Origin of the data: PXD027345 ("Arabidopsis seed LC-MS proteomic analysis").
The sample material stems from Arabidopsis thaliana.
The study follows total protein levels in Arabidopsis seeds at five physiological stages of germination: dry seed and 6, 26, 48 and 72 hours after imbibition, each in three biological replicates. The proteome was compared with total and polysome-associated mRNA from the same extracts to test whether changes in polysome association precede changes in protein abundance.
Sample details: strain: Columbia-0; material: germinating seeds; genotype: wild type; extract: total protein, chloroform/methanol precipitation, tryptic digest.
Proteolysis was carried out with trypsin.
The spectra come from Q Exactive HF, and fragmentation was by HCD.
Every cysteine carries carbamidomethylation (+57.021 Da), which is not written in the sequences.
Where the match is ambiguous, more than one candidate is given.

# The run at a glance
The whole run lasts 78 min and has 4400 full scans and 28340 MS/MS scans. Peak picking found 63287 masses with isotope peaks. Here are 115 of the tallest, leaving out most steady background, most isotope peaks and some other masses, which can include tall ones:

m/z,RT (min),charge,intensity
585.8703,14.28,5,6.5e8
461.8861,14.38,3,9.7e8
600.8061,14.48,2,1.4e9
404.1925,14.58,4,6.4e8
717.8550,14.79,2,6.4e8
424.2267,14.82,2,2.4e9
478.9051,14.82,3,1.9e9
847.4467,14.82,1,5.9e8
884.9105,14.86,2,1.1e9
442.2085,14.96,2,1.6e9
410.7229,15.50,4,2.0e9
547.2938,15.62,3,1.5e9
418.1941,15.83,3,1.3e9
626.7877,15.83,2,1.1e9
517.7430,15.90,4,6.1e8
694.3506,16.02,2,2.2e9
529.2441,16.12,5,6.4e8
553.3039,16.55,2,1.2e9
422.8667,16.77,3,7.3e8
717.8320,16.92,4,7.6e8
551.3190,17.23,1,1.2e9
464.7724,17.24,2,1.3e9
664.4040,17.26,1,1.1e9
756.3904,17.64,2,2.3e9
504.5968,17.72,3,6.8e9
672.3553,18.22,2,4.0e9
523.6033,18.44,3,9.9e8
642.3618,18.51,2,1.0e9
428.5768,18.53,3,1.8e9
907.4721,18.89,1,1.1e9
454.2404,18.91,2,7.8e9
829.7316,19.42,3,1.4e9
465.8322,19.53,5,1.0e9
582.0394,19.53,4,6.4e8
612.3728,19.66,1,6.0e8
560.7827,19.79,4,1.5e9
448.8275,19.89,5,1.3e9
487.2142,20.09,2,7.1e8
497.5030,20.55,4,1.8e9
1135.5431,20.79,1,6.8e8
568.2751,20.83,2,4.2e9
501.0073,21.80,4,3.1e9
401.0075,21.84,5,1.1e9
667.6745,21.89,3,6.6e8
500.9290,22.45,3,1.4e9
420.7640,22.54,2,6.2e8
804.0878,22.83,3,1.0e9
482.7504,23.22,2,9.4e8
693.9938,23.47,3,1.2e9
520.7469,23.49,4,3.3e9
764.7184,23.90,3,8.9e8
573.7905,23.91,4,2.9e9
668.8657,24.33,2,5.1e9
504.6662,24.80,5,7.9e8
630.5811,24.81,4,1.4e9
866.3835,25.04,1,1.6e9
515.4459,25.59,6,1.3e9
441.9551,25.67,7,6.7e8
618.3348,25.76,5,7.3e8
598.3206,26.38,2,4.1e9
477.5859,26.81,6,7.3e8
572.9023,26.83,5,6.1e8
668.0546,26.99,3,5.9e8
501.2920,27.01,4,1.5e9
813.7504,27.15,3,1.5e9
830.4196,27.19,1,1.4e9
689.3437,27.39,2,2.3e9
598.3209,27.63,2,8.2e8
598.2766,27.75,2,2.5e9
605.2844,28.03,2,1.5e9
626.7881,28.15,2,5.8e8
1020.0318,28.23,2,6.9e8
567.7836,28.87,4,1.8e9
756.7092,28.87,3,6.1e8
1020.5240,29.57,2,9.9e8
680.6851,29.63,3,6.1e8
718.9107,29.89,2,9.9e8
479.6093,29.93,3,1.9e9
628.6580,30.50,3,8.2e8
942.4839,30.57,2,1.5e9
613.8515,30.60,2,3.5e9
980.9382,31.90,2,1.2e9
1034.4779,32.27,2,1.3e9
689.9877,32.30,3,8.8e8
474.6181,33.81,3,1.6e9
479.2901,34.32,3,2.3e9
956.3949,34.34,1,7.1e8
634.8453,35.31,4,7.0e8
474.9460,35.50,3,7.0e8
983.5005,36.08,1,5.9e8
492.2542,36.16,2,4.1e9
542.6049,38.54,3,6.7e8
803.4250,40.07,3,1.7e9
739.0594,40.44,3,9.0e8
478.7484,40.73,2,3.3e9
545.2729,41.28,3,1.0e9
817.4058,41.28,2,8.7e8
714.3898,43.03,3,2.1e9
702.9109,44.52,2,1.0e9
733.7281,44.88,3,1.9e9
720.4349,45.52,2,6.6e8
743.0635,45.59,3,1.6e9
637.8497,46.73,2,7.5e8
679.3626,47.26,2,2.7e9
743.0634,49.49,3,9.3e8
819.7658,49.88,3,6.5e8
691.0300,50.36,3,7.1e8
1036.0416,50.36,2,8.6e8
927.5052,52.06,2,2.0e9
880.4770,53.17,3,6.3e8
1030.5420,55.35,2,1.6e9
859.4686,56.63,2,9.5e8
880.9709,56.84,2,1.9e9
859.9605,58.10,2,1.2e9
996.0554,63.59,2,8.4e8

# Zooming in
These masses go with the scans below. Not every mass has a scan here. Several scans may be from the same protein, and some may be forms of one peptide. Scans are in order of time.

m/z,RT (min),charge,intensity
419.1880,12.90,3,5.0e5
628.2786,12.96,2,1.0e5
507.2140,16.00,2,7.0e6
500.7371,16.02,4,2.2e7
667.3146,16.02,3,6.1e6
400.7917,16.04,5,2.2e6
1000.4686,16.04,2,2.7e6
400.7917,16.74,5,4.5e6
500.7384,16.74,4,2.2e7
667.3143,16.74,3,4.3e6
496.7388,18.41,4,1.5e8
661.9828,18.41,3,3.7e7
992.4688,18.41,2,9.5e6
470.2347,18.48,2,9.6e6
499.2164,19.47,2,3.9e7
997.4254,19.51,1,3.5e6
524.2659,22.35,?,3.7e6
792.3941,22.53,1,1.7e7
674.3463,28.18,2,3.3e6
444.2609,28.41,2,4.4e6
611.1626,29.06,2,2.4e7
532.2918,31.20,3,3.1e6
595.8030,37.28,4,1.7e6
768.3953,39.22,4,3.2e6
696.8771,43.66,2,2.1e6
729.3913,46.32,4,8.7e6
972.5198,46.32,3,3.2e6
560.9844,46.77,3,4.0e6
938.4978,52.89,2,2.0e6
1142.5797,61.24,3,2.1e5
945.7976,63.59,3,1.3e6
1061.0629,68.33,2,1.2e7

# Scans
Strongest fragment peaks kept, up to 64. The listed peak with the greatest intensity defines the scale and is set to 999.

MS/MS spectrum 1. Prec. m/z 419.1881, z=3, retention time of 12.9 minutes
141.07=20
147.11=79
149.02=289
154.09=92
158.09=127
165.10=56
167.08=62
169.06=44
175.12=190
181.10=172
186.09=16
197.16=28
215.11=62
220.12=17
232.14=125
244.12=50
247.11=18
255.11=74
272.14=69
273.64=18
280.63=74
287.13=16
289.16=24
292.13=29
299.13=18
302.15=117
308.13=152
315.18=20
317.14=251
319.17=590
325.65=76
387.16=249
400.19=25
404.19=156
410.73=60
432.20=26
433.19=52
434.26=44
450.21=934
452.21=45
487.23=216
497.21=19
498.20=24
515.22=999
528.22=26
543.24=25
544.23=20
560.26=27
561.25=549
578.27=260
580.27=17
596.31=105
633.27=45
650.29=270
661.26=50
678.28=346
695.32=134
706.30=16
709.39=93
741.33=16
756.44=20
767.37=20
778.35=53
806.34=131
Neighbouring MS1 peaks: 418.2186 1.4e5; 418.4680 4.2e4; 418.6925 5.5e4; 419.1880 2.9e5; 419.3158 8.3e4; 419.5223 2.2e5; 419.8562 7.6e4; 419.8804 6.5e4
Top candidate: DRDQYQMSGR 99%
Protein: Oleosin 18.5 kDa (At4g25140, P29525)
Ion assignments:
| m/z | ion |
|---|---|
| 175.12 | y1 +R |
| 232.14 | y2 +G |
| 319.17 | y3 +S |
| 450.21 | y4 +M |
| 578.27 | y5 +Q |
| 741.33 | y6 +Y |
| 272.14 | b2 +DR |
| 387.16 | b3 +D |
| 515.22 | b4 +Q |
| 678.28 | b5 +Y |
| 806.34 | b6 +Q |
| 158.09 | y1-NH3 |
| 215.11 | y2-NH3 |
| 302.15 | y3-NH3 |
| 432.20 | y4-H2O |
| 433.19 | y4-NH3 |
| 560.26 | y5-H2O |
| 561.25 | y5-NH3 |
| 280.63 | y5-H2O^2+ |
| 255.11 | b2-NH3 |
| 497.21 | b4-H2O |
| 498.20 | b4-NH3 |
| 661.26 | b5-NH3 |
| 487.23 | a4 |
| 650.29 | a5 |
| 292.13 | int. QY |
| 400.19 | int. RDQ |

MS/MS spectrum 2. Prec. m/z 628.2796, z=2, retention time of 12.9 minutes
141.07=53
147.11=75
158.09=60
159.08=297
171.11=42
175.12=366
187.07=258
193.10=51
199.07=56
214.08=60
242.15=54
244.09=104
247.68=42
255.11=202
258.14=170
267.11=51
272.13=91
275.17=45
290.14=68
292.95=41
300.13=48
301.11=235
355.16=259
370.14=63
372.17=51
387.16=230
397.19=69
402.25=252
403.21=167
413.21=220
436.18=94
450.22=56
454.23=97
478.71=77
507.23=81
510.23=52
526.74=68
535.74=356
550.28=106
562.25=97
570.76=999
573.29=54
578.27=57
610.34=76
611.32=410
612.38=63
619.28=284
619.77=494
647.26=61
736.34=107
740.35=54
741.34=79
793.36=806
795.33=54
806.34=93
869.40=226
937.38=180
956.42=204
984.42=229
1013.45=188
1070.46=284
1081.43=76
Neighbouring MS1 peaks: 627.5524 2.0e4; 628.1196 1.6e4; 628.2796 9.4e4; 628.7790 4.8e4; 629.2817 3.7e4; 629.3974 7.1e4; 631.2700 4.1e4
Same neutral mass as scan 1, in a different charge state and at about the same time. Shared peaks include that scan's b2, b3, b6, y1, y4, y5 and y6.
Top candidate: DRDQYQMSGR 99%
Protein: Oleosin 18.5 kDa (At4g25140, P29525)
Ion assignments:
| m/z | ion |
|---|---|
| 175.12 | y1 +R |
| 450.22 | y4 +MSG |
| 578.27 | y5 +Q |
| 741.34 | y6 +Y |
| 869.40 | y7 +Q |
| 984.42 | y8 +D |
| 570.76 | y9^2+ +R |
| 272.13 | b2 +DR |
| 387.16 | b3 +D |
| 806.34 | b6 +QYQ |
| 937.38 | b7 +M |
| 1081.43 | b9 +SG |
| 158.09 | y1-NH3 |
| 562.25 | y9-NH3^2+ |
| 255.11 | b2-NH3 |
| 370.14 | b3-NH3 |
| 619.28 | p-H2O^2+ |
| 619.77 | p-NH3^2+ |

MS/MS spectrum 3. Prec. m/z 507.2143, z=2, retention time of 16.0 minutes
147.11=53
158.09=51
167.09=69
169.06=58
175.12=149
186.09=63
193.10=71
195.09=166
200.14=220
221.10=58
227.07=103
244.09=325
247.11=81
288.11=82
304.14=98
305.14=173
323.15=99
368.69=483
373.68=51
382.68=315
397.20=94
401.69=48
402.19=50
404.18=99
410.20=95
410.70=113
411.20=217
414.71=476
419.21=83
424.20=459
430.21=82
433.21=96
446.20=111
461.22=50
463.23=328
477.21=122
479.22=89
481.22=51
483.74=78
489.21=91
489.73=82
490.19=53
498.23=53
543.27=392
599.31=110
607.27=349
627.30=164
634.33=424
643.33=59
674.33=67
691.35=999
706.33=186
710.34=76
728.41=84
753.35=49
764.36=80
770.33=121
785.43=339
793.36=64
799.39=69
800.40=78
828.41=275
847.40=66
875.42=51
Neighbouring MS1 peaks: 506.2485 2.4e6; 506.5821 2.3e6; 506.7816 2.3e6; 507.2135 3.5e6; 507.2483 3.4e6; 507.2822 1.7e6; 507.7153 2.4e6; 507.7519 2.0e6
Top candidate: DQYPM[Oxidation]MGR 55%; DQYPMM[Oxidation]GR 35%
The site of the modification is ambiguous.
Protein: Oleosin 18.5 kDa (At4g25140, P29525)
Ion assignments, taking the likeliest candidate:
| m/z | ion |
|---|---|
| 175.12 | y1 +R |
| 607.27 | y5 |
| 304.14 | y5^2+ |
| 770.33 | y6 +Y |
| 244.09 | b2 +DQ |
| 158.09 | y1-NH3 |
| 543.27 | y5-CH4SO |
| 706.33 | y6-CH4SO |
| 227.07 | b2-NH3 |

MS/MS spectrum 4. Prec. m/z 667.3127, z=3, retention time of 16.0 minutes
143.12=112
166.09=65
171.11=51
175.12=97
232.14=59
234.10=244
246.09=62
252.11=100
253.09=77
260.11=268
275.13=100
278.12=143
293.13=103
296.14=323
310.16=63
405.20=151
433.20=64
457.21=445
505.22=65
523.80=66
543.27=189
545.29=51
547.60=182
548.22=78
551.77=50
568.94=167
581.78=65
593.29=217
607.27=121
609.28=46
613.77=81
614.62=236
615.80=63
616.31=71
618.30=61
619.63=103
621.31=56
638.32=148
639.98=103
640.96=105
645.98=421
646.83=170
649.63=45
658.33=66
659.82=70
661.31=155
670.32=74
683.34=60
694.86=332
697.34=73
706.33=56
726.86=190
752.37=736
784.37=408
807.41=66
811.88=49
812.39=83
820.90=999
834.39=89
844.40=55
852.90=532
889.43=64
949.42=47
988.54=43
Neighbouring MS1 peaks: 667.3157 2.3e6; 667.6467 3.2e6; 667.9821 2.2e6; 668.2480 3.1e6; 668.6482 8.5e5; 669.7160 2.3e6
Top candidate: GTHHDIIGRDQYPM[Oxidation]MGR 50%; GTHHDIIGRDQYPMM[Oxidation]GR 45%
The site of the modification is ambiguous.
Protein: Oleosin 18.5 kDa (At4g25140, P29525)
Ion assignments, taking the likeliest candidate:
| m/z | ion |
|---|---|
| 175.12 | y1 +R |
| 232.14 | y2 +G |
| 607.27 | y5 +PM[Oxidation]M |
| 613.77 | y10^2+ |
| 670.32 | y11^2+ +I |
| 726.86 | y12^2+ +I |
| 784.37 | y13^2+ +D |
| 852.90 | y14^2+ +H |
| 568.94 | y14^3+ |
| 614.62 | y15^3+ +H |
| 296.14 | b3 +GTH |
| 433.20 | b4 +H |
| 548.22 | b5 +D |
| 661.31 | b6 +I |
| 551.77 | b10^2+ |
| 615.80 | b11^2+ +Q |
| 697.34 | b12^2+ +Y |
| 543.27 | y5-CH4SO |
| 706.33 | y6-CH4SO |
| 834.39 | y7-CH4SO |
| 949.42 | y8-CH4SO |
| 581.78 | y10-CH4SO^2+ |
| 638.32 | y11-CH4SO^2+ |
| 694.86 | y12-CH4SO^2+ |
| 752.37 | y13-CH4SO^2+ |
| 820.90 | y14-CH4SO^2+ |
| 844.40 | y14-NH3^2+ |
| 278.12 | b3-H2O |
| 405.20 | a4 |
| 645.98 | p-CH4SO^3+ |
| 616.31 | b11^2+ isotope |

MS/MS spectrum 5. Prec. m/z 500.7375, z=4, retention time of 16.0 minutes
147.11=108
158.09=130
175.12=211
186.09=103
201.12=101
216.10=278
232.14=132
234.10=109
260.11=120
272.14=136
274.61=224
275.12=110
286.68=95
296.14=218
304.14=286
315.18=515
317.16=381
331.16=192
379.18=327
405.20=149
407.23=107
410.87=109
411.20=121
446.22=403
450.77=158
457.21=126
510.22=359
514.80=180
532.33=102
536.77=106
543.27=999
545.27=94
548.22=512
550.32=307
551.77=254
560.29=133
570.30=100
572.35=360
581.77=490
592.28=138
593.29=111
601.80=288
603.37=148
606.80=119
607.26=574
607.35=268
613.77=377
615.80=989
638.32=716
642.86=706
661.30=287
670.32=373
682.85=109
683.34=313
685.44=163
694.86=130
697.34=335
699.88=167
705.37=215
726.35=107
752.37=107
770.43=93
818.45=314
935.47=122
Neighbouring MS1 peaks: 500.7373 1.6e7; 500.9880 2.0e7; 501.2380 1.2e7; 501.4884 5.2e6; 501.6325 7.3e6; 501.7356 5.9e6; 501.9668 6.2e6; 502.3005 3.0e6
Top candidate: GTHHDIIGRDQYPMM[Oxidation]GR 90%; GTHHDIIGRDQYPM[Oxidation]MGR 10%
The site of the modification is ambiguous.
Protein: Oleosin 18.5 kDa (At4g25140, P29525)
Ion assignments, taking the likeliest candidate:
| m/z | ion |
|---|---|
| 175.12 | y1 +R |
| 232.14 | y2 +G |
| 379.18 | y3 +M[Oxidation] |
| 510.22 | y4 +M |
| 304.14 | y5^2+ +P |
| 613.77 | y10^2+ |
| 670.32 | y11^2+ +I |
| 296.14 | b3 +GTH |
| 548.22 | b5 +HD |
| 274.61 | b5^2+ |
| 661.30 | b6 +I |
| 331.16 | b6^2+ |
| 551.77 | b10^2+ |
| 615.80 | b11^2+ +Q |
| 410.87 | b11^3+ |
| 697.34 | b12^2+ +Y |
| 158.09 | y1-NH3 |
| 315.18 | y3-CH4SO |
| 446.22 | y4-CH4SO |
| 543.27 | y5-CH4SO |
| 272.14 | y5-CH4SO^2+ |
| 581.77 | y10-CH4SO^2+ |
| 638.32 | y11-CH4SO^2+ |
| 606.80 | b11-H2O^2+ |
| 275.12 | int. HH |
| 457.21 | int. GRDQ |
| 411.20 | b11^3+ isotope |

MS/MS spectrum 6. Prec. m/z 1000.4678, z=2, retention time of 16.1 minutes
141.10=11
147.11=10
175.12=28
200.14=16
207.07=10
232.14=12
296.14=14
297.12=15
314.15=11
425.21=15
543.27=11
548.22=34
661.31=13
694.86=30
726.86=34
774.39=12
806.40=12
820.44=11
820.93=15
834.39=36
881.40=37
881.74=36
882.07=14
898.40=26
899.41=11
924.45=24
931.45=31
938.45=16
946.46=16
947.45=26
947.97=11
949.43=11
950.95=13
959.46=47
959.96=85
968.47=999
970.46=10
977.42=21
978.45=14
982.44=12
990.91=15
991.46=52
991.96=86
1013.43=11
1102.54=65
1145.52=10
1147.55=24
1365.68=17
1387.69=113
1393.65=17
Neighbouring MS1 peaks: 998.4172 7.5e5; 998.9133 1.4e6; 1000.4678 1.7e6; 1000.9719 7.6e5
Same neutral mass as scan 5, in a different charge state and at about the same time. A modification may sit on another residue here, which would move the fragments between the two sites. Recurring here: scan 5's b3, b5, b6, y1 and y2.
Top candidate: GTHHDIIGRDQYPM[Oxidation]MGR 55%; GTHHDIIGRDQYPMM[Oxidation]GR 45%
The site of the modification is ambiguous.
Protein: Oleosin 18.5 kDa (At4g25140, P29525)
Ion assignments, taking the likeliest candidate:
| m/z | ion |
|---|---|
| 175.12 | y1 +R |
| 232.14 | y2 +G |
| 898.40 | y7 |
| 1013.43 | y8 +D |
| 726.86 | y12^2+ |
| 296.14 | b3 +GTH |
| 548.22 | b5 +HD |
| 661.31 | b6 +I |
| 774.39 | b7 +I |
| 1102.54 | b10 +GRD |
| 1393.65 | b12 +QY |
| 543.27 | y5-CH4SO |
| 834.39 | y7-CH4SO |
| 694.86 | y12-CH4SO^2+ |
| 968.47 | p-CH4SO^2+ |
| 991.46 | p-H2O^2+ |
| 991.96 | p-NH3^2+ |

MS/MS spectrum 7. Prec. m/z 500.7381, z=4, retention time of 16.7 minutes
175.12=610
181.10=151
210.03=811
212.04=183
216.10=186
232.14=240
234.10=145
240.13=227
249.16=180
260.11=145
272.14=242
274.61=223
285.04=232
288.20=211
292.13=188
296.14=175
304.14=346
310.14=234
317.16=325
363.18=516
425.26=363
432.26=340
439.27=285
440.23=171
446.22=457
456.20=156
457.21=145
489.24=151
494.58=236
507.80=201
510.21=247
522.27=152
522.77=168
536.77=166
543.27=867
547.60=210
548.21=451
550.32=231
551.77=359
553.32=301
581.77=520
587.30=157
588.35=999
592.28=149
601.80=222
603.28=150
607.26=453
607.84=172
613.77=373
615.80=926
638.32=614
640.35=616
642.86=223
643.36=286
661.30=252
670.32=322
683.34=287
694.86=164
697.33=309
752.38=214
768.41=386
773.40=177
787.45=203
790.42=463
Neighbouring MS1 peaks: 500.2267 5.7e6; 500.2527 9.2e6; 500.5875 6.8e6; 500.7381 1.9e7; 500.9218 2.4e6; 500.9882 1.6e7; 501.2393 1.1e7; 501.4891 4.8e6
The same precursor as scan 5. A modification may sit on another residue here, which would move the fragments between the two sites. Recurring here: that scan's b11^2+, b12^2+, y1, y2, y4, y5^2+, y10^2+ and y11^2+.
Top candidate: GTHHDIIGRDQYPM[Oxidation]MGR 95%
Protein: Oleosin 18.5 kDa (At4g25140, P29525)
Ion assignments:
| m/z | ion |
|---|---|
| 175.12 | y1 +R |
| 232.14 | y2 +G |
| 363.18 | y3 +M |
| 510.21 | y4 +M[Oxidation] |
| 304.14 | y5^2+ +P |
| 613.77 | y10^2+ |
| 670.32 | y11^2+ +I |
| 296.14 | b3 +GTH |
| 274.61 | b5^2+ +HD |
| 661.30 | b6 +I |
| 551.77 | b10^2+ |
| 615.80 | b11^2+ +Q |
| 697.33 | b12^2+ +Y |
| 446.22 | y4-CH4SO |
| 543.27 | y5-CH4SO |
| 272.14 | y5-CH4SO^2+ |
| 581.77 | y10-CH4SO^2+ |
| 638.32 | y11-CH4SO^2+ |
| 457.21 | int. GRDQ |

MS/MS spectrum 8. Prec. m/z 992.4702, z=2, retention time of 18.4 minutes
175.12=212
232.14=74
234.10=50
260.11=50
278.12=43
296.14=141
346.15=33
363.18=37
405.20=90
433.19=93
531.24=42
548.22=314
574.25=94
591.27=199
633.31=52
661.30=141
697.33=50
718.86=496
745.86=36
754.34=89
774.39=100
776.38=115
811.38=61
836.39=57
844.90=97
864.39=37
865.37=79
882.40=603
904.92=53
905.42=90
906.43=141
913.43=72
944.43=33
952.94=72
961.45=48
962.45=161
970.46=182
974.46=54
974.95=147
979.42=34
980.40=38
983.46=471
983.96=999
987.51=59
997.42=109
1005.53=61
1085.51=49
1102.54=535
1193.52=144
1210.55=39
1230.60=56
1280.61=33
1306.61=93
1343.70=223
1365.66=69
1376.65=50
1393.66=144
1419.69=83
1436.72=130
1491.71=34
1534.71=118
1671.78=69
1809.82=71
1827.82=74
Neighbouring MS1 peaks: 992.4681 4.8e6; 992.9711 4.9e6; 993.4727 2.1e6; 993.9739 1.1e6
Relative to scan 5, the neutral mass is about 16.00 Da lighter. The peaks in common include scan 5's b3, b5, b6, b12^2+, y1 and y2. Moved by the same mass: scan 5's y3 to 363.18.
Top candidate: GTHHDIIGRDQYPMMGR 99%
Protein: Oleosin 18.5 kDa (At4g25140, P29525)
Ion assignments:
| m/z | ion |
|---|---|
| 175.12 | y1 +R |
| 232.14 | y2 +G |
| 363.18 | y3 +M |
| 591.27 | y5 +PM |
| 754.34 | y6 +Y |
| 882.40 | y7 +Q |
| 997.42 | y8 +D |
| 1210.55 | y10 +GR |
| 1436.72 | y12 +II |
| 718.86 | y12^2+ |
| 776.38 | y13^2+ +D |
| 844.90 | y14^2+ +H |
| 913.43 | y15^2+ +H |
| 296.14 | b3 +GTH |
| 433.19 | b4 +H |
| 548.22 | b5 +D |
| 661.30 | b6 +I |
| 774.39 | b7 +I |
| 987.51 | b9 +GR |
| 1102.54 | b10 +D |
| 1230.60 | b11 +Q |
| 1393.66 | b12 +Y |
| 697.33 | b12^2+ |
| 745.86 | b13^2+ +P |
| 811.38 | b14^2+ +M |
| 1809.82 | b16 +MG |
| 346.15 | y3-NH3 |
| 574.25 | y5-NH3 |
| 865.37 | y7-NH3 |
| 979.42 | y8-H2O |
| 980.40 | y8-NH3 |
| 1193.52 | y10-NH3 |
| 1306.61 | y11-NH3 |
| 1419.69 | y12-NH3 |
| 1534.71 | y13-NH3 |
| 1671.78 | y14-NH3 |
| 836.39 | y14-NH3^2+ |
| 904.92 | y15-NH3^2+ |
| 278.12 | b3-H2O |
| 1085.51 | b10-NH3 |
| 405.20 | a4 |
| 633.31 | a6 |
| 1365.66 | a12 |
| 983.46 | p-H2O^2+ |
| 983.96 | p-NH3^2+ |
| 905.42 | y15-NH3^2+ isotope |

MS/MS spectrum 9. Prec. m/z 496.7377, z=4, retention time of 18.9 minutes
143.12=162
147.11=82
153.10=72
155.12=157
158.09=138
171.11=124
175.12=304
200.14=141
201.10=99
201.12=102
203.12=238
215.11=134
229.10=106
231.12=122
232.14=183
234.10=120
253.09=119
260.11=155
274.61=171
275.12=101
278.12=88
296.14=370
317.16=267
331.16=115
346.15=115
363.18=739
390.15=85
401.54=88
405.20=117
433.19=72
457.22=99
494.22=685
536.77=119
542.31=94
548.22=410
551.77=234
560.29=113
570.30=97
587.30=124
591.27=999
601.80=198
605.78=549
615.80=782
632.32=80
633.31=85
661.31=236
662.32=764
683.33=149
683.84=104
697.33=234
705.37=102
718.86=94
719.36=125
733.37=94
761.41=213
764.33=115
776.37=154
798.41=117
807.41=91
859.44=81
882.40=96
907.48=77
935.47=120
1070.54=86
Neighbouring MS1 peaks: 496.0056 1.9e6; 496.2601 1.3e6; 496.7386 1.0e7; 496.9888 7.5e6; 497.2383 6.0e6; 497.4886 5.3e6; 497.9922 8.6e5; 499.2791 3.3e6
The same neutral mass as scan 8, in a different charge state and at about the same time. The peaks in common include that scan's b12^2+, y1, y2, y3, y5, y7, y12^2+ and y13^2+.
Top candidate: GTHHDIIGRDQYPMMGR 99%
Protein: Oleosin 18.5 kDa (At4g25140, P29525)
Ion assignments:
| m/z | ion |
|---|---|
| 175.12 | y1 +R |
| 232.14 | y2 +G |
| 363.18 | y3 +M |
| 494.22 | y4 +M |
| 591.27 | y5 +P |
| 882.40 | y7 +QY |
| 605.78 | y10^2+ +GRD |
| 662.32 | y11^2+ +I |
| 718.86 | y12^2+ +I |
| 776.37 | y13^2+ +D |
| 457.22 | y15^4+ +HH |
| 296.14 | b3 +GTH |
| 433.19 | b4 +H |
| 548.22 | b5 +D |
| 274.61 | b5^2+ |
| 661.31 | b6 +I |
| 331.16 | b6^2+ |
| 551.77 | b10^2+ |
| 615.80 | b11^2+ +Q |
| 697.33 | b12^2+ +Y |
| 158.09 | y1-NH3 |
| 215.11 | y2-NH3 |
| 346.15 | y3-NH3 |
| 278.12 | b3-H2O |
| 405.20 | a4 |
| 633.31 | a6 |
| 143.12 | int. IG-CO |
| 171.11 | int. IG |
| 201.10 | int. PM-CO |
| 229.10 | int. PM |
| 253.09 | int. HD |
| 390.15 | int. HHD |
| 719.36 | y12^2+ isotope |

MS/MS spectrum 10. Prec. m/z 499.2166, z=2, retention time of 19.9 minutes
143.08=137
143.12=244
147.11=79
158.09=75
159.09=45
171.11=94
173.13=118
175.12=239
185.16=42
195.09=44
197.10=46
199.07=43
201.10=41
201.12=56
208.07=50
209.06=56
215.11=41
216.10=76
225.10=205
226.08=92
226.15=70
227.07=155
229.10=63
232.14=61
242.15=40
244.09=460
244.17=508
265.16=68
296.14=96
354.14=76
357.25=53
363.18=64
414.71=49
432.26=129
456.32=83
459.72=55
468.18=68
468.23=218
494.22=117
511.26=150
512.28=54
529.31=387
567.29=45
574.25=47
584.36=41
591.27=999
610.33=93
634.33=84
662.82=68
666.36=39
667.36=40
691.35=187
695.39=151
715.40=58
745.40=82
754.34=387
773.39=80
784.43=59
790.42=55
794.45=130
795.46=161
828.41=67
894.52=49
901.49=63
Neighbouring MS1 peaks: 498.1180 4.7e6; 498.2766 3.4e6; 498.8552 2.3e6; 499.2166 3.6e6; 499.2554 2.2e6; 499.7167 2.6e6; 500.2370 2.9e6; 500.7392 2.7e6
Relative to scan 9, this peptide measures about 986.50 Da lighter. Recurring here: scan 9's y1, y2, y3, y4 and y5.
Top candidate: DQYPMMGR 99%
Protein: Oleosin 18.5 kDa (At4g25140, P29525)
Ion assignments:
| m/z | ion |
|---|---|
| 175.12 | y1 +R |
| 232.14 | y2 +G |
| 363.18 | y3 +M |
| 494.22 | y4 +M |
| 591.27 | y5 +P |
| 296.14 | y5^2+ |
| 754.34 | y6 +Y |
| 244.09 | b2 +DQ |
| 158.09 | y1-NH3 |
| 215.11 | y2-NH3 |
| 574.25 | y5-NH3 |
| 226.08 | b2-H2O |
| 227.07 | b2-NH3 |
| 216.10 | a2 |

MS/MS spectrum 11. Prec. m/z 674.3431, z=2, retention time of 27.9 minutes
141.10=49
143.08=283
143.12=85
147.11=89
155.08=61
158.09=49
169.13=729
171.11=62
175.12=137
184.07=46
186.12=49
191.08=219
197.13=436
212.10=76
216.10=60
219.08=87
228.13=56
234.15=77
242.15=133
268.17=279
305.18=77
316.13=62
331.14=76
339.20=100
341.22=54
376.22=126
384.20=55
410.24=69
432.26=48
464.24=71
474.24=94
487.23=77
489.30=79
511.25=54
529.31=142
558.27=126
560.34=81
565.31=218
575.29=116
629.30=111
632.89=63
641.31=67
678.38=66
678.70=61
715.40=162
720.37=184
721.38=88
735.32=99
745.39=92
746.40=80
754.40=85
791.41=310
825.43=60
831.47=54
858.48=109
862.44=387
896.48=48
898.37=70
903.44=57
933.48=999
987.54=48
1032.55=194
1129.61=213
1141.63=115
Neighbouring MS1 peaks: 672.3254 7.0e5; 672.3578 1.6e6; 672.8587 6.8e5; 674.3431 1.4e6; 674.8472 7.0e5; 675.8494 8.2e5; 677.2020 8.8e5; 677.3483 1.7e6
Top candidate: SMPVAAACALAASK 99%
Protein: Indole-3-acetaldehyde oxidase (AAO1, Q7G193)
Ion assignments:
| m/z | ion |
|---|---|
| 147.11 | y1 +K |
| 234.15 | y2 +S |
| 305.18 | y3 +A |
| 376.22 | y4 +A |
| 489.30 | y5 +L |
| 560.34 | y6 +A |
| 720.37 | y7 +C |
| 791.41 | y8 +A |
| 862.44 | y9 +A |
| 933.48 | y10 +A |
| 1032.55 | y11 +V |
| 1129.61 | y12 +P |
| 565.31 | y12^2+ |
| 219.08 | b2 +SM |
| 316.13 | b3 +P |
| 191.08 | a2 |
| 242.15 | int. VAA |
| 268.17 | int. PVA |
| 339.20 | int. PVAA |
| 410.24 | int. PVAAA |

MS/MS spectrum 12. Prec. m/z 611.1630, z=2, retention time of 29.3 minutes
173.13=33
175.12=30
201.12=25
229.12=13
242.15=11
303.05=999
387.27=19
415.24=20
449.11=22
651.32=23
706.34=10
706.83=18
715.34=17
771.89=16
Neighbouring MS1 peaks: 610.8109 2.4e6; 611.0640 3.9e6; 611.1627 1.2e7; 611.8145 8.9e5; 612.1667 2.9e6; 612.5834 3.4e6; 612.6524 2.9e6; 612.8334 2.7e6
Top candidate: no confident match

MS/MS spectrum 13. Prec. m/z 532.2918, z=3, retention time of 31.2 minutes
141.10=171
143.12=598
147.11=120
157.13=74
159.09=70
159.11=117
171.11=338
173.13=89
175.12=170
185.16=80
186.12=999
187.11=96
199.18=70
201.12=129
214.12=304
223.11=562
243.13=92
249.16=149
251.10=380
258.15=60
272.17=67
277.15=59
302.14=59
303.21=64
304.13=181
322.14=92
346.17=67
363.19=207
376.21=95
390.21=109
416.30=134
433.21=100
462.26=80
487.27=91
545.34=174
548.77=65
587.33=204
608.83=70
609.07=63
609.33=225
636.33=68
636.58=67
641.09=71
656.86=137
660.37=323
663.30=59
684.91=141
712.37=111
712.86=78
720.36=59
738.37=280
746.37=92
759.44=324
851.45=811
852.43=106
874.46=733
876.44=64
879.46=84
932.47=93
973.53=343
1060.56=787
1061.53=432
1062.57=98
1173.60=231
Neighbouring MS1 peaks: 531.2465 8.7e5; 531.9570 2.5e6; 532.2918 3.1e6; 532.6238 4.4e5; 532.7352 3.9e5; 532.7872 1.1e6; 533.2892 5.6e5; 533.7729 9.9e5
Top candidate: VASYLSVDVDEIRK isolated at M+1 99%
Protein: Indole-3-acetaldehyde oxidase (AAO1, Q7G193)
Ion assignments:
| m/z | ion |
|---|---|
| 147.11 | y1 +K |
| 303.21 | y2 +R |
| 416.30 | y3 +I |
| 545.34 | y4 +E |
| 660.37 | y5 +D |
| 759.44 | y6 +V |
| 874.46 | y7 +D |
| 973.53 | y8 +V |
| 487.27 | y8^2+ |
| 1060.56 | y9 +S |
| 587.33 | y10^2+ +L |
| 712.37 | y12^2+ +SY |
| 171.11 | b2 +VA |
| 258.15 | b3 +S |
| 143.12 | a2 |
| 302.14 | int. SVD |
| 304.13 | int. ASY-H2O |
| 322.14 | int. ASY |

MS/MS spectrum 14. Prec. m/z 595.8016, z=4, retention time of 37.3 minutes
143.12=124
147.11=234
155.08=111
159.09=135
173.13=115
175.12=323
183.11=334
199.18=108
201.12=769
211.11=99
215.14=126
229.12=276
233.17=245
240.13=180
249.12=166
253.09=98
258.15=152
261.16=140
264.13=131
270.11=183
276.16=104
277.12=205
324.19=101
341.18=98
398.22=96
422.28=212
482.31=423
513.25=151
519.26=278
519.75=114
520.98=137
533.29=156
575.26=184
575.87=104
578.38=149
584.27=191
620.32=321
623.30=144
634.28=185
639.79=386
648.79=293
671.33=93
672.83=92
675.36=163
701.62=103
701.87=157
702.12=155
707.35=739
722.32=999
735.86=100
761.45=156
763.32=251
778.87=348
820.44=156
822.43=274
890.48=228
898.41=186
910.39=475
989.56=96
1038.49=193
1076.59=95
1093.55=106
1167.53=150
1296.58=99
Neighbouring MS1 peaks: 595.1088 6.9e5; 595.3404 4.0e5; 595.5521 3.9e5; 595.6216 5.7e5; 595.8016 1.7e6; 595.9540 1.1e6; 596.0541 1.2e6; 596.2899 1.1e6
Top candidate: FLHDPSKDTGFVGSALSSNMIR isolated at M+1 90%
Protein: Selenium-binding protein 1 (SBP1, O23264)
Ion assignments:
| m/z | ion |
|---|---|
| 175.12 | y1 +R |
| 533.29 | y4 +NMI |
| 620.32 | y5 +S |
| 707.35 | y6 +S |
| 820.44 | y7 +L |
| 261.16 | b2 +FL |
| 398.22 | b3 +H |
| 513.25 | b4 +D |
| 623.30 | b11^2+ |
| 672.83 | b12^2+ +V |
| 735.86 | b14-H2O^2+ |
| 233.17 | a2 |

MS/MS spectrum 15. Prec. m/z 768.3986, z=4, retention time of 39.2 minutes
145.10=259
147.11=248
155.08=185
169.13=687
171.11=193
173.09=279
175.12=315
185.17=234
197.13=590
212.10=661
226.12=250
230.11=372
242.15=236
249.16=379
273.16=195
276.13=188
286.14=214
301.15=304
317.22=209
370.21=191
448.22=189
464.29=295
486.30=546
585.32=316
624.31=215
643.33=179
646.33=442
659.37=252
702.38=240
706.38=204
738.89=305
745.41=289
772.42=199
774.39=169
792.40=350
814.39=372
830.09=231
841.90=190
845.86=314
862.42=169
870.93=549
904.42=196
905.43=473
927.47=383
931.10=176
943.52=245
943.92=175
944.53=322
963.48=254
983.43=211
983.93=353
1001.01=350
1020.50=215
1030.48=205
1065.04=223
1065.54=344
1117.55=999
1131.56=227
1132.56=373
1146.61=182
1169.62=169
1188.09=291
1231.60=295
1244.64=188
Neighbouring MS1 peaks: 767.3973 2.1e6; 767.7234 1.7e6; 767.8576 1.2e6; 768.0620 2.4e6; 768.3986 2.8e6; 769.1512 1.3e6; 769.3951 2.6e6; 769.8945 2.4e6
Top candidate: IGDTPVIGAGTYANHLCAISATGKGEDIIR 90%
Protein: Isoaspartyl peptidase/L-asparaginase 1 (At5g08100, P50287)
Ion assignments:
| m/z | ion |
|---|---|
| 175.12 | y1 +R |
| 702.38 | y6 |
| 1146.61 | y11 |
| 1188.09 | y23^2+ |
| 792.40 | y23^3+ |
| 1244.64 | y24^2+ +I |
| 830.09 | y24^3+ |
| 171.11 | b2 +IG |
| 286.14 | b3 +D |

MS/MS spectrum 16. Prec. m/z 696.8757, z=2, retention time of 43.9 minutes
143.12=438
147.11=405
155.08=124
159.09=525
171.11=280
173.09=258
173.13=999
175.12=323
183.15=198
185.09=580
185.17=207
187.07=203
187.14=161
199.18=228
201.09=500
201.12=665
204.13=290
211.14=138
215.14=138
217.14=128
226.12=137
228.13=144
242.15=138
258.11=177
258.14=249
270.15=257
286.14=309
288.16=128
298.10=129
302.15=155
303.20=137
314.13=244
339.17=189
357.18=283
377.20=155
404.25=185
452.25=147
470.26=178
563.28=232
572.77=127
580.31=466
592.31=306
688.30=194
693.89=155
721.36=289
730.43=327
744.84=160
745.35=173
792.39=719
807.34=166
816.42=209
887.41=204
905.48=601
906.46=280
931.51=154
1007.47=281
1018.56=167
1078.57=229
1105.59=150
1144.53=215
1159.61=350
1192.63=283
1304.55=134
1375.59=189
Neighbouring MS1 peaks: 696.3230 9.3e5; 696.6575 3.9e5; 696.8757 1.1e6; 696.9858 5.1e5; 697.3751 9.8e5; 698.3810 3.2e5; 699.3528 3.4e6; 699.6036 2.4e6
Top candidate: SLSSLLAEGMTVGK 99%
Protein: Isocitrate lyase (ICL, P28297)
Ion assignments:
| m/z | ion |
|---|---|
| 147.11 | y1 +K |
| 204.13 | y2 +G |
| 303.20 | y3 +V |
| 404.25 | y4 +T |
| 592.31 | y6 +GM |
| 721.36 | y7 +E |
| 792.39 | y8 +A |
| 905.48 | y9 +L |
| 1018.56 | y10 +L |
| 1105.59 | y11 +S |
| 1192.63 | y12 +S |
| 201.12 | b2 +SL |
| 270.15 | b3-H2O |
| 357.18 | b4-H2O |
| 470.26 | b5-H2O |
| 173.13 | a2 |
| 258.11 | int. AEG |
| 258.14 | int. TVG |

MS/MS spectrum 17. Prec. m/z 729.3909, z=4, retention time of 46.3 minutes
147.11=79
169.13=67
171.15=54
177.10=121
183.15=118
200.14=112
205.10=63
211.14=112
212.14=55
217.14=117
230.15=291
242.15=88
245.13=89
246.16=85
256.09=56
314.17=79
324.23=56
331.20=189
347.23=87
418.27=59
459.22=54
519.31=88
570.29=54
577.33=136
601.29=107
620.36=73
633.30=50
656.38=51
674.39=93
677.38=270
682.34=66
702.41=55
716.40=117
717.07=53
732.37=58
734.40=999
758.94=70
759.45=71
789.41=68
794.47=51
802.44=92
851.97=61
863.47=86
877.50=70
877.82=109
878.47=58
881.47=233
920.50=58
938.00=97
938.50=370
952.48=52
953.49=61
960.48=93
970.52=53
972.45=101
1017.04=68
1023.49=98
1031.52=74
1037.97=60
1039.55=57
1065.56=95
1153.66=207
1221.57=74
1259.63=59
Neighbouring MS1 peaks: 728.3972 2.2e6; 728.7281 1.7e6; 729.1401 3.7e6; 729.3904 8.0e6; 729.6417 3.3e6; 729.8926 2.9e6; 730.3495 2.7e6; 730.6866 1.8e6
Top candidate: TKTPFVDYLKPIIADGDTGFGGTTATVK isolated at M+1 99%
Protein: Isocitrate lyase (ICL, P28297)
Ion assignments:
| m/z | ion |
|---|---|
| 147.11 | y1 +K |
| 347.23 | y3 +TV |
| 418.27 | y4 +A |
| 519.31 | y5 +T |
| 620.36 | y6 +T |
| 677.38 | y7 +G |
| 734.40 | y8 +G |
| 881.47 | y9 +F |
| 938.50 | y10 +G |
| 1039.55 | y11 +T |
| 230.15 | b2 +TK |
| 331.20 | b3 +T |
| 674.39 | b6 +PFV |
| 789.41 | b7 +D |
| 952.48 | b8 +Y |
| 1065.56 | b9 +L |
| 702.41 | b12^2+ +KPI |
| 758.94 | b13^2+ +I |
| 851.97 | b15^2+ +AD |
| 938.00 | b17^2+ +GD |
| 1017.04 | b19^2+ +TG |
| 716.40 | y8-H2O |
| 863.47 | y9-H2O |
| 212.14 | b2-H2O |
| 314.17 | b3-NH3 |
| 656.38 | b6-H2O |
| 177.10 | int. GF-CO |
| 183.15 | int. PI-CO |
| 205.10 | int. GF |
| 211.14 | int. PI |
| 245.13 | int. PF |
| 324.23 | int. PII |
| 459.22 | int. PFVD |
| 759.45 | b13^2+ isotope |
| 953.49 | b8 isotope |

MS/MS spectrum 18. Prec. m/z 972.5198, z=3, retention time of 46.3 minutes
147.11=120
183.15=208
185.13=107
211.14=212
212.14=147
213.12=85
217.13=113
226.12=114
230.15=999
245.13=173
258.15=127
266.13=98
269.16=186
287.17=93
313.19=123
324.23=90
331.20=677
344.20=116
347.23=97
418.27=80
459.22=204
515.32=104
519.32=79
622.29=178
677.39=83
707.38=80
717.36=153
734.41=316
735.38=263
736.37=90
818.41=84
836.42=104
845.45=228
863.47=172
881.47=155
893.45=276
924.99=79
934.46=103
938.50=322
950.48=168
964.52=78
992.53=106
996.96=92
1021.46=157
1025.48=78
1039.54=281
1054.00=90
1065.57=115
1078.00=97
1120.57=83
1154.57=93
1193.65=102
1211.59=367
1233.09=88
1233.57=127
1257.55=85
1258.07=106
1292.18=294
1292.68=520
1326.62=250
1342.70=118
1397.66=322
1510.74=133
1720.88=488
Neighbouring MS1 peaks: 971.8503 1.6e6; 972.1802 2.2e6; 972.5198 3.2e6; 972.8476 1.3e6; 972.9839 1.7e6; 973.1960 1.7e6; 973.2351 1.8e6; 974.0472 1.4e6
Top candidate: TKTPFVDYLKPIIADGDTGFGGTTATVK isolated at M+2 99%
Protein: Isocitrate lyase (ICL, P28297)
Ion assignments:
| m/z | ion |
|---|---|
| 147.11 | y1 +K |
| 347.23 | y3 +TV |
| 418.27 | y4 +A |
| 519.32 | y5 +T |
| 677.39 | y7 +GT |
| 734.41 | y8 +G |
| 881.47 | y9 +F |
| 938.50 | y10 +G |
| 1039.54 | y11 +T |
| 1154.57 | y12 +D |
| 1211.59 | y13 +G |
| 1326.62 | y14 +D |
| 1397.66 | y15 +A |
| 1510.74 | y16 +I |
| 1720.88 | y18 +PI |
| 924.99 | y19^2+ +K |
| 1120.57 | y22^2+ +DYL |
| 1292.18 | y25^2+ +PFV |
| 1342.70 | y26^2+ +T |
| 230.15 | b2 +TK |
| 331.20 | b3 +T |
| 1065.57 | b9 |
| 1193.65 | b10 +K |
| 863.47 | y9-H2O |
| 212.14 | b2-H2O |
| 213.12 | b2-NH3 |
| 313.19 | b3-H2O |
| 183.15 | int. PI-CO |
| 185.13 | int. IA |
| 211.14 | int. PI |
| 217.13 | int. PF-CO |
| 245.13 | int. PF |
| 324.23 | int. PII |
| 344.20 | int. PFV |
| 459.22 | int. PFVD |
| 622.29 | int. PFVDY |
| 1292.68 | y25^2+ isotope |

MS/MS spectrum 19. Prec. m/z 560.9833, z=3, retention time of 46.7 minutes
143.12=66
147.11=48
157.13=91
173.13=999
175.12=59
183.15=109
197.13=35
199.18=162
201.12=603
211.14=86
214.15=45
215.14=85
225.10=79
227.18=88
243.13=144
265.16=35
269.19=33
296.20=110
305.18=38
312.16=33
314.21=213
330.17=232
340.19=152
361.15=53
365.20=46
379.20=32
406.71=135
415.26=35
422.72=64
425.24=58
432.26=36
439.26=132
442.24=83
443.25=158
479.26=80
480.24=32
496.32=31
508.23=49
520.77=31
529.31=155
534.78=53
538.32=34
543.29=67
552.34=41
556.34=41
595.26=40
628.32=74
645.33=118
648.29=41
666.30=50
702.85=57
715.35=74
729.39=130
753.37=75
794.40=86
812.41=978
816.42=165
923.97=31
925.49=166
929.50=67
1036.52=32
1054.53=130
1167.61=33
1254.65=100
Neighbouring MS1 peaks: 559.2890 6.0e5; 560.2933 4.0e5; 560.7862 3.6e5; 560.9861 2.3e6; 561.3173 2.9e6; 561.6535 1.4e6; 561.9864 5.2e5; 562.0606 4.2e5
Top candidate: SLLLSLEIPSWHSAK 99%
Protein: Indole-3-acetaldehyde oxidase (AAO1, Q7G193)
Ion assignments:
| m/z | ion |
|---|---|
| 147.11 | y1 +K |
| 305.18 | y3 +SA |
| 442.24 | y4 +H |
| 628.32 | y5 +W |
| 715.35 | y6 +S |
| 812.41 | y7 +P |
| 406.71 | y7^2+ |
| 925.49 | y8 +I |
| 1054.53 | y9 +E |
| 1167.61 | y10 +L |
| 1254.65 | y11 +S |
| 201.12 | b2 +SL |
| 314.21 | b3 +L |
| 794.40 | y7-H2O |
| 1036.52 | y9-H2O |
| 296.20 | b3-H2O |
| 496.32 | b5-H2O |
| 173.13 | a2 |
| 183.15 | int. IP-CO |
| 199.18 | int. LL-CO |
| 211.14 | int. IP |
| 215.14 | int. LE-CO |
| 225.10 | int. HS |
| 227.18 | int. LL |
| 243.13 | int. LE |
| 312.16 | int. SLE-H2O |
| 330.17 | int. SLE |
| 340.19 | int. EIP |
| 443.25 | int. LSLE |
| 508.23 | int. PSWH |
| 595.26 | int. PSWHS |
| 666.30 | int. PSWHSA |

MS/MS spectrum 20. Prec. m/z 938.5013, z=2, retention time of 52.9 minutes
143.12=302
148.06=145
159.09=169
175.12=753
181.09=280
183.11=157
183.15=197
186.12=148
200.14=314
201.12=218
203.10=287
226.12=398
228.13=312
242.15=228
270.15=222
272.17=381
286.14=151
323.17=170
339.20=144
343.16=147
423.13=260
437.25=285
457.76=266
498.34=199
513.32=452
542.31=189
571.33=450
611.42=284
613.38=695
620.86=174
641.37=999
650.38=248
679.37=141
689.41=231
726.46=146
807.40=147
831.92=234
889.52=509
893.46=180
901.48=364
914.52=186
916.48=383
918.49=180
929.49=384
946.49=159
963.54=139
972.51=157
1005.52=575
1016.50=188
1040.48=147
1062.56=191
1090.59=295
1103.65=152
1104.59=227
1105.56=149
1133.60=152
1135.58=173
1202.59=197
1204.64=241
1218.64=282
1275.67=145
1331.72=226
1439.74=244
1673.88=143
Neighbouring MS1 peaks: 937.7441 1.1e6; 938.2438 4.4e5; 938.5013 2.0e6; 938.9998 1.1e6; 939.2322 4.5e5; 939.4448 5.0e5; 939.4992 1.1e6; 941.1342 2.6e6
Top candidate: GLSLTEAAAYVVDQSVPR 90%
Protein: Isoaspartyl peptidase/L-asparaginase 1 (At5g08100, P50287)
Ion assignments:
| m/z | ion |
|---|---|
| 175.12 | y1 +R |
| 272.17 | y2 +P |
| 1062.56 | y9 |
| 1133.60 | y10 +A |
| 1204.64 | y11 +A |
| 1275.67 | y12 +A |
| 901.48 | y17-NH3^2+ |
| 143.12 | a2 |
| 929.49 | p-H2O^2+ |

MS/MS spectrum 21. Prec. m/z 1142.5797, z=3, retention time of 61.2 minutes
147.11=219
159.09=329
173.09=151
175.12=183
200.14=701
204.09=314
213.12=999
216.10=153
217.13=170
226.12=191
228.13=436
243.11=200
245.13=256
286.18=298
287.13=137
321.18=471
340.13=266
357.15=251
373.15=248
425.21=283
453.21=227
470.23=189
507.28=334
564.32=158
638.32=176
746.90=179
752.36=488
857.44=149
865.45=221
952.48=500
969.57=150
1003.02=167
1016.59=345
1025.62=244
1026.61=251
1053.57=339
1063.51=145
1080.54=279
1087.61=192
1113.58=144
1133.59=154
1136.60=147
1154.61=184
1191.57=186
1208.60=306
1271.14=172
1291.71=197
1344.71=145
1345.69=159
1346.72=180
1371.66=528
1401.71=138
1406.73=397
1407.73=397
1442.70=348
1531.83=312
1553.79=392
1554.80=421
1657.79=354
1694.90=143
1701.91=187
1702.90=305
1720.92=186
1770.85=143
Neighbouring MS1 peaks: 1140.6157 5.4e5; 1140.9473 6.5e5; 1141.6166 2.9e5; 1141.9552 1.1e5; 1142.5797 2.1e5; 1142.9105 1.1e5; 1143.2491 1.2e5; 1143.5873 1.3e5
Top candidate: TALVEQTGGPVTWDSLISQAYQQSINMSVSSK 90%
Protein: Indole-3-acetaldehyde oxidase (AAO1, Q7G193)
Ion assignments:
| m/z | ion |
|---|---|
| 147.11 | y1 +K |
| 321.18 | y3 +SS |
| 507.28 | y5 +SV |
| 638.32 | y6 +M |
| 752.36 | y7 +N |
| 865.45 | y8 +I |
| 952.48 | y9 +S |
| 1080.54 | y10 +Q |
| 1208.60 | y11 +Q |
| 1371.66 | y12 +Y |
| 1442.70 | y13 +A |
| 1657.79 | y15 +SQ |
| 173.09 | b2 +TA |
| 286.18 | b3 +L |
| 857.44 | b9 |
| 1053.57 | b11 +PV |
| 1154.61 | b12 +T |
| 1063.51 | y10-NH3 |
| 1191.57 | y11-NH3 |
| 1136.60 | b12-H2O |
| 216.10 | int. TGG |
| 287.13 | int. QTG |
| 159.09 | Imm-W |

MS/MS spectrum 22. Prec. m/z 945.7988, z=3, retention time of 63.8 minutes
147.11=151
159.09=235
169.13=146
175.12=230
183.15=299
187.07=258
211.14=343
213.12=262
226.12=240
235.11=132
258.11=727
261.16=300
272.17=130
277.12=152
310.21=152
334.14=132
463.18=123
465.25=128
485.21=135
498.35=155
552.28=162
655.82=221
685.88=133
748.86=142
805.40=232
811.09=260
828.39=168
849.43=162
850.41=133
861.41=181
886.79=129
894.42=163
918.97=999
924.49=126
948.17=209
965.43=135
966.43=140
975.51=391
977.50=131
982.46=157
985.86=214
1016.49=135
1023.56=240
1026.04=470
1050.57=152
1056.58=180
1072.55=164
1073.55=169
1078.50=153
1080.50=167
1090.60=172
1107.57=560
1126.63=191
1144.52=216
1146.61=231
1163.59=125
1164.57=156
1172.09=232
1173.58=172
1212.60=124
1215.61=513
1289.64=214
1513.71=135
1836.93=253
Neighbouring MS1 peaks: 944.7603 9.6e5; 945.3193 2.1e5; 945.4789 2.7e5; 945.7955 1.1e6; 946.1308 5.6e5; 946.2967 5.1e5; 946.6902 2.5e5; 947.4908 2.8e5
Top candidate: AGEFSEYTLPLLWDRIDEFSGFNK isolated at M+1 99%
Protein: Indole-3-acetaldehyde oxidase (AAO1, Q7G193)
Ion assignments:
| m/z | ion |
|---|---|
| 147.11 | y1 +K |
| 261.16 | y2 +N |
| 465.25 | y4 +GF |
| 552.28 | y5 +S |
| 828.39 | y7 +EF |
| 1212.60 | y10 +RID |
| 1513.71 | y12 +WD |
| 1836.93 | y15 +PLL |
| 918.97 | y15^2+ |
| 975.51 | y16^2+ +L |
| 1026.04 | y17^2+ +T |
| 1107.57 | y18^2+ +Y |
| 1172.09 | y19^2+ +E |
| 1215.61 | y20^2+ +S |
| 258.11 | b3 +AGE |
| 183.15 | int. LP-CO |
| 187.07 | int. GE |
| 211.14 | int. LP |
| 235.11 | int. FS |
| 277.12 | int. EF |
| 334.14 | int. GEF |
| 159.09 | Imm-W |

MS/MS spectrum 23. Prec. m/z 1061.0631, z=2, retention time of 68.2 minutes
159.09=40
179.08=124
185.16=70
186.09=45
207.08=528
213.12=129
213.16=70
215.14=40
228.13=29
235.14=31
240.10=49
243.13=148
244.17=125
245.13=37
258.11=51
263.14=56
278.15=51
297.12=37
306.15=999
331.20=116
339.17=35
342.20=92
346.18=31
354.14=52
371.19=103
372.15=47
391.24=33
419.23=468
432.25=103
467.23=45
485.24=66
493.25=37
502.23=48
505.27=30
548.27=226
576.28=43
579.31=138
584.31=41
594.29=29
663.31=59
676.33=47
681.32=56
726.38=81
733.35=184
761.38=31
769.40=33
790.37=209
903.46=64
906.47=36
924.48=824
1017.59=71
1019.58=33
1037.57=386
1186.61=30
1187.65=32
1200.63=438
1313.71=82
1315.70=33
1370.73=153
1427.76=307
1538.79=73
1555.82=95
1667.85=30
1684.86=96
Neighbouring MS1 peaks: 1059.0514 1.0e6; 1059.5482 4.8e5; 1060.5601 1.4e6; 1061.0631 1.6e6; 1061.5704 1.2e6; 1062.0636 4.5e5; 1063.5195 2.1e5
Top candidate: KGRFGFNNNVPRPGTPPHK isolated at M+1 30%; QAKEFNRVQLDYTVPSPK isolated at M+1 10%
Ion assignments, taking the likeliest candidate:
| m/z | ion |
|---|---|
| 579.31 | y5 |
| 1313.71 | y12 |
| 1427.76 | y13 +N |
| 903.46 | b8-H2O |
| 1370.73 | b12-NH3 |

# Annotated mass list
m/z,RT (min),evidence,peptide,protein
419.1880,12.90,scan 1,DRDQYQMSGR,At4g25140
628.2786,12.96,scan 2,DRDQYQMSGR,At4g25140
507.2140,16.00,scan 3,DQYPM[Oxidation]MGR (site uncertain),At4g25140
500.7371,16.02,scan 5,GTHHDIIGRDQYPMM[Oxidation]GR (site uncertain),At4g25140
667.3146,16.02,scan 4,GTHHDIIGRDQYPM[Oxidation]MGR (site uncertain),At4g25140
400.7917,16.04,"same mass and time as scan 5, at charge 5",GTHHDIIGRDQYPMM[Oxidation]GR (site uncertain),At4g25140
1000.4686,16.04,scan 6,GTHHDIIGRDQYPM[Oxidation]MGR (site uncertain),At4g25140
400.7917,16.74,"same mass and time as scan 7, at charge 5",GTHHDIIGRDQYPM[Oxidation]MGR,At4g25140
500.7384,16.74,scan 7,GTHHDIIGRDQYPM[Oxidation]MGR,At4g25140
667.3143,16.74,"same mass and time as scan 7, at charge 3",GTHHDIIGRDQYPM[Oxidation]MGR,At4g25140
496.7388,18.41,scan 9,GTHHDIIGRDQYPMMGR,At4g25140
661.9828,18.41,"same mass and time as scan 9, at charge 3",GTHHDIIGRDQYPMMGR,At4g25140
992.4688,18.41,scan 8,GTHHDIIGRDQYPMMGR,At4g25140
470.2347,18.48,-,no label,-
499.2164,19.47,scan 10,DQYPMMGR,At4g25140
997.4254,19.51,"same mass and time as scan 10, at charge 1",DQYPMMGR,At4g25140
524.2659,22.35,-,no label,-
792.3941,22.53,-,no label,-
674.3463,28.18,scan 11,SMPVAAACALAASK,AAO1
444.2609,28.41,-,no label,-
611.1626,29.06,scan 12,no label,-
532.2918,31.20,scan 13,VASYLSVDVDEIRK isolated at M+1,AAO1
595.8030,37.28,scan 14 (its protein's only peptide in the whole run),FLHDPSKDTGFVGSALSSNMIR isolated at M+1,SBP1 (rests on one peptide)
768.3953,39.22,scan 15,IGDTPVIGAGTYANHLCAISATGKGEDIIR,At5g08100
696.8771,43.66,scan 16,SLSSLLAEGMTVGK,ICL
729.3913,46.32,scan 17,TKTPFVDYLKPIIADGDTGFGGTTATVK isolated at M+1,ICL
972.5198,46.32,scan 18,TKTPFVDYLKPIIADGDTGFGGTTATVK isolated at M+2,ICL
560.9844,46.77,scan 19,SLLLSLEIPSWHSAK,AAO1
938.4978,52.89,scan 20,GLSLTEAAAYVVDQSVPR,At5g08100
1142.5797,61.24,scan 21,TALVEQTGGPVTWDSLISQAYQQSINMSVSSK,AAO1
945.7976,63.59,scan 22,AGEFSEYTLPLLWDRIDEFSGFNK isolated at M+1,AAO1
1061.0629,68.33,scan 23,KGRFGFNNNVPRPGTPPHK isolated at M+1 (only a guess),-

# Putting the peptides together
- Scans 1, 2, 3, 4, 5, 6, 7, 8, 9 and 10: 3 peptides of Oleosin 18.5 kDa (At4g25140, P29525). These scans cover residues 7-33 of its 173 residues.
- Scans 11, 13, 19, 21 and 22: 5 peptides of Indole-3-acetaldehyde oxidase (AAO1, Q7G193). These scans cover residues 415-429, 839-852, 963-976, 993-1016 and 1147-1178 of its 1368 residues.
- Scans 15 and 20: 2 peptides of Isoaspartyl peptidase/L-asparaginase 1 (At5g08100, P50287). These scans cover residues 212-241 and 256-273 of its 315 residues.
- Scans 16, 17 and 18: 2 peptides of Isocitrate lyase (ICL, P28297). These scans cover residues 161-188 and 283-296 of its 576 residues.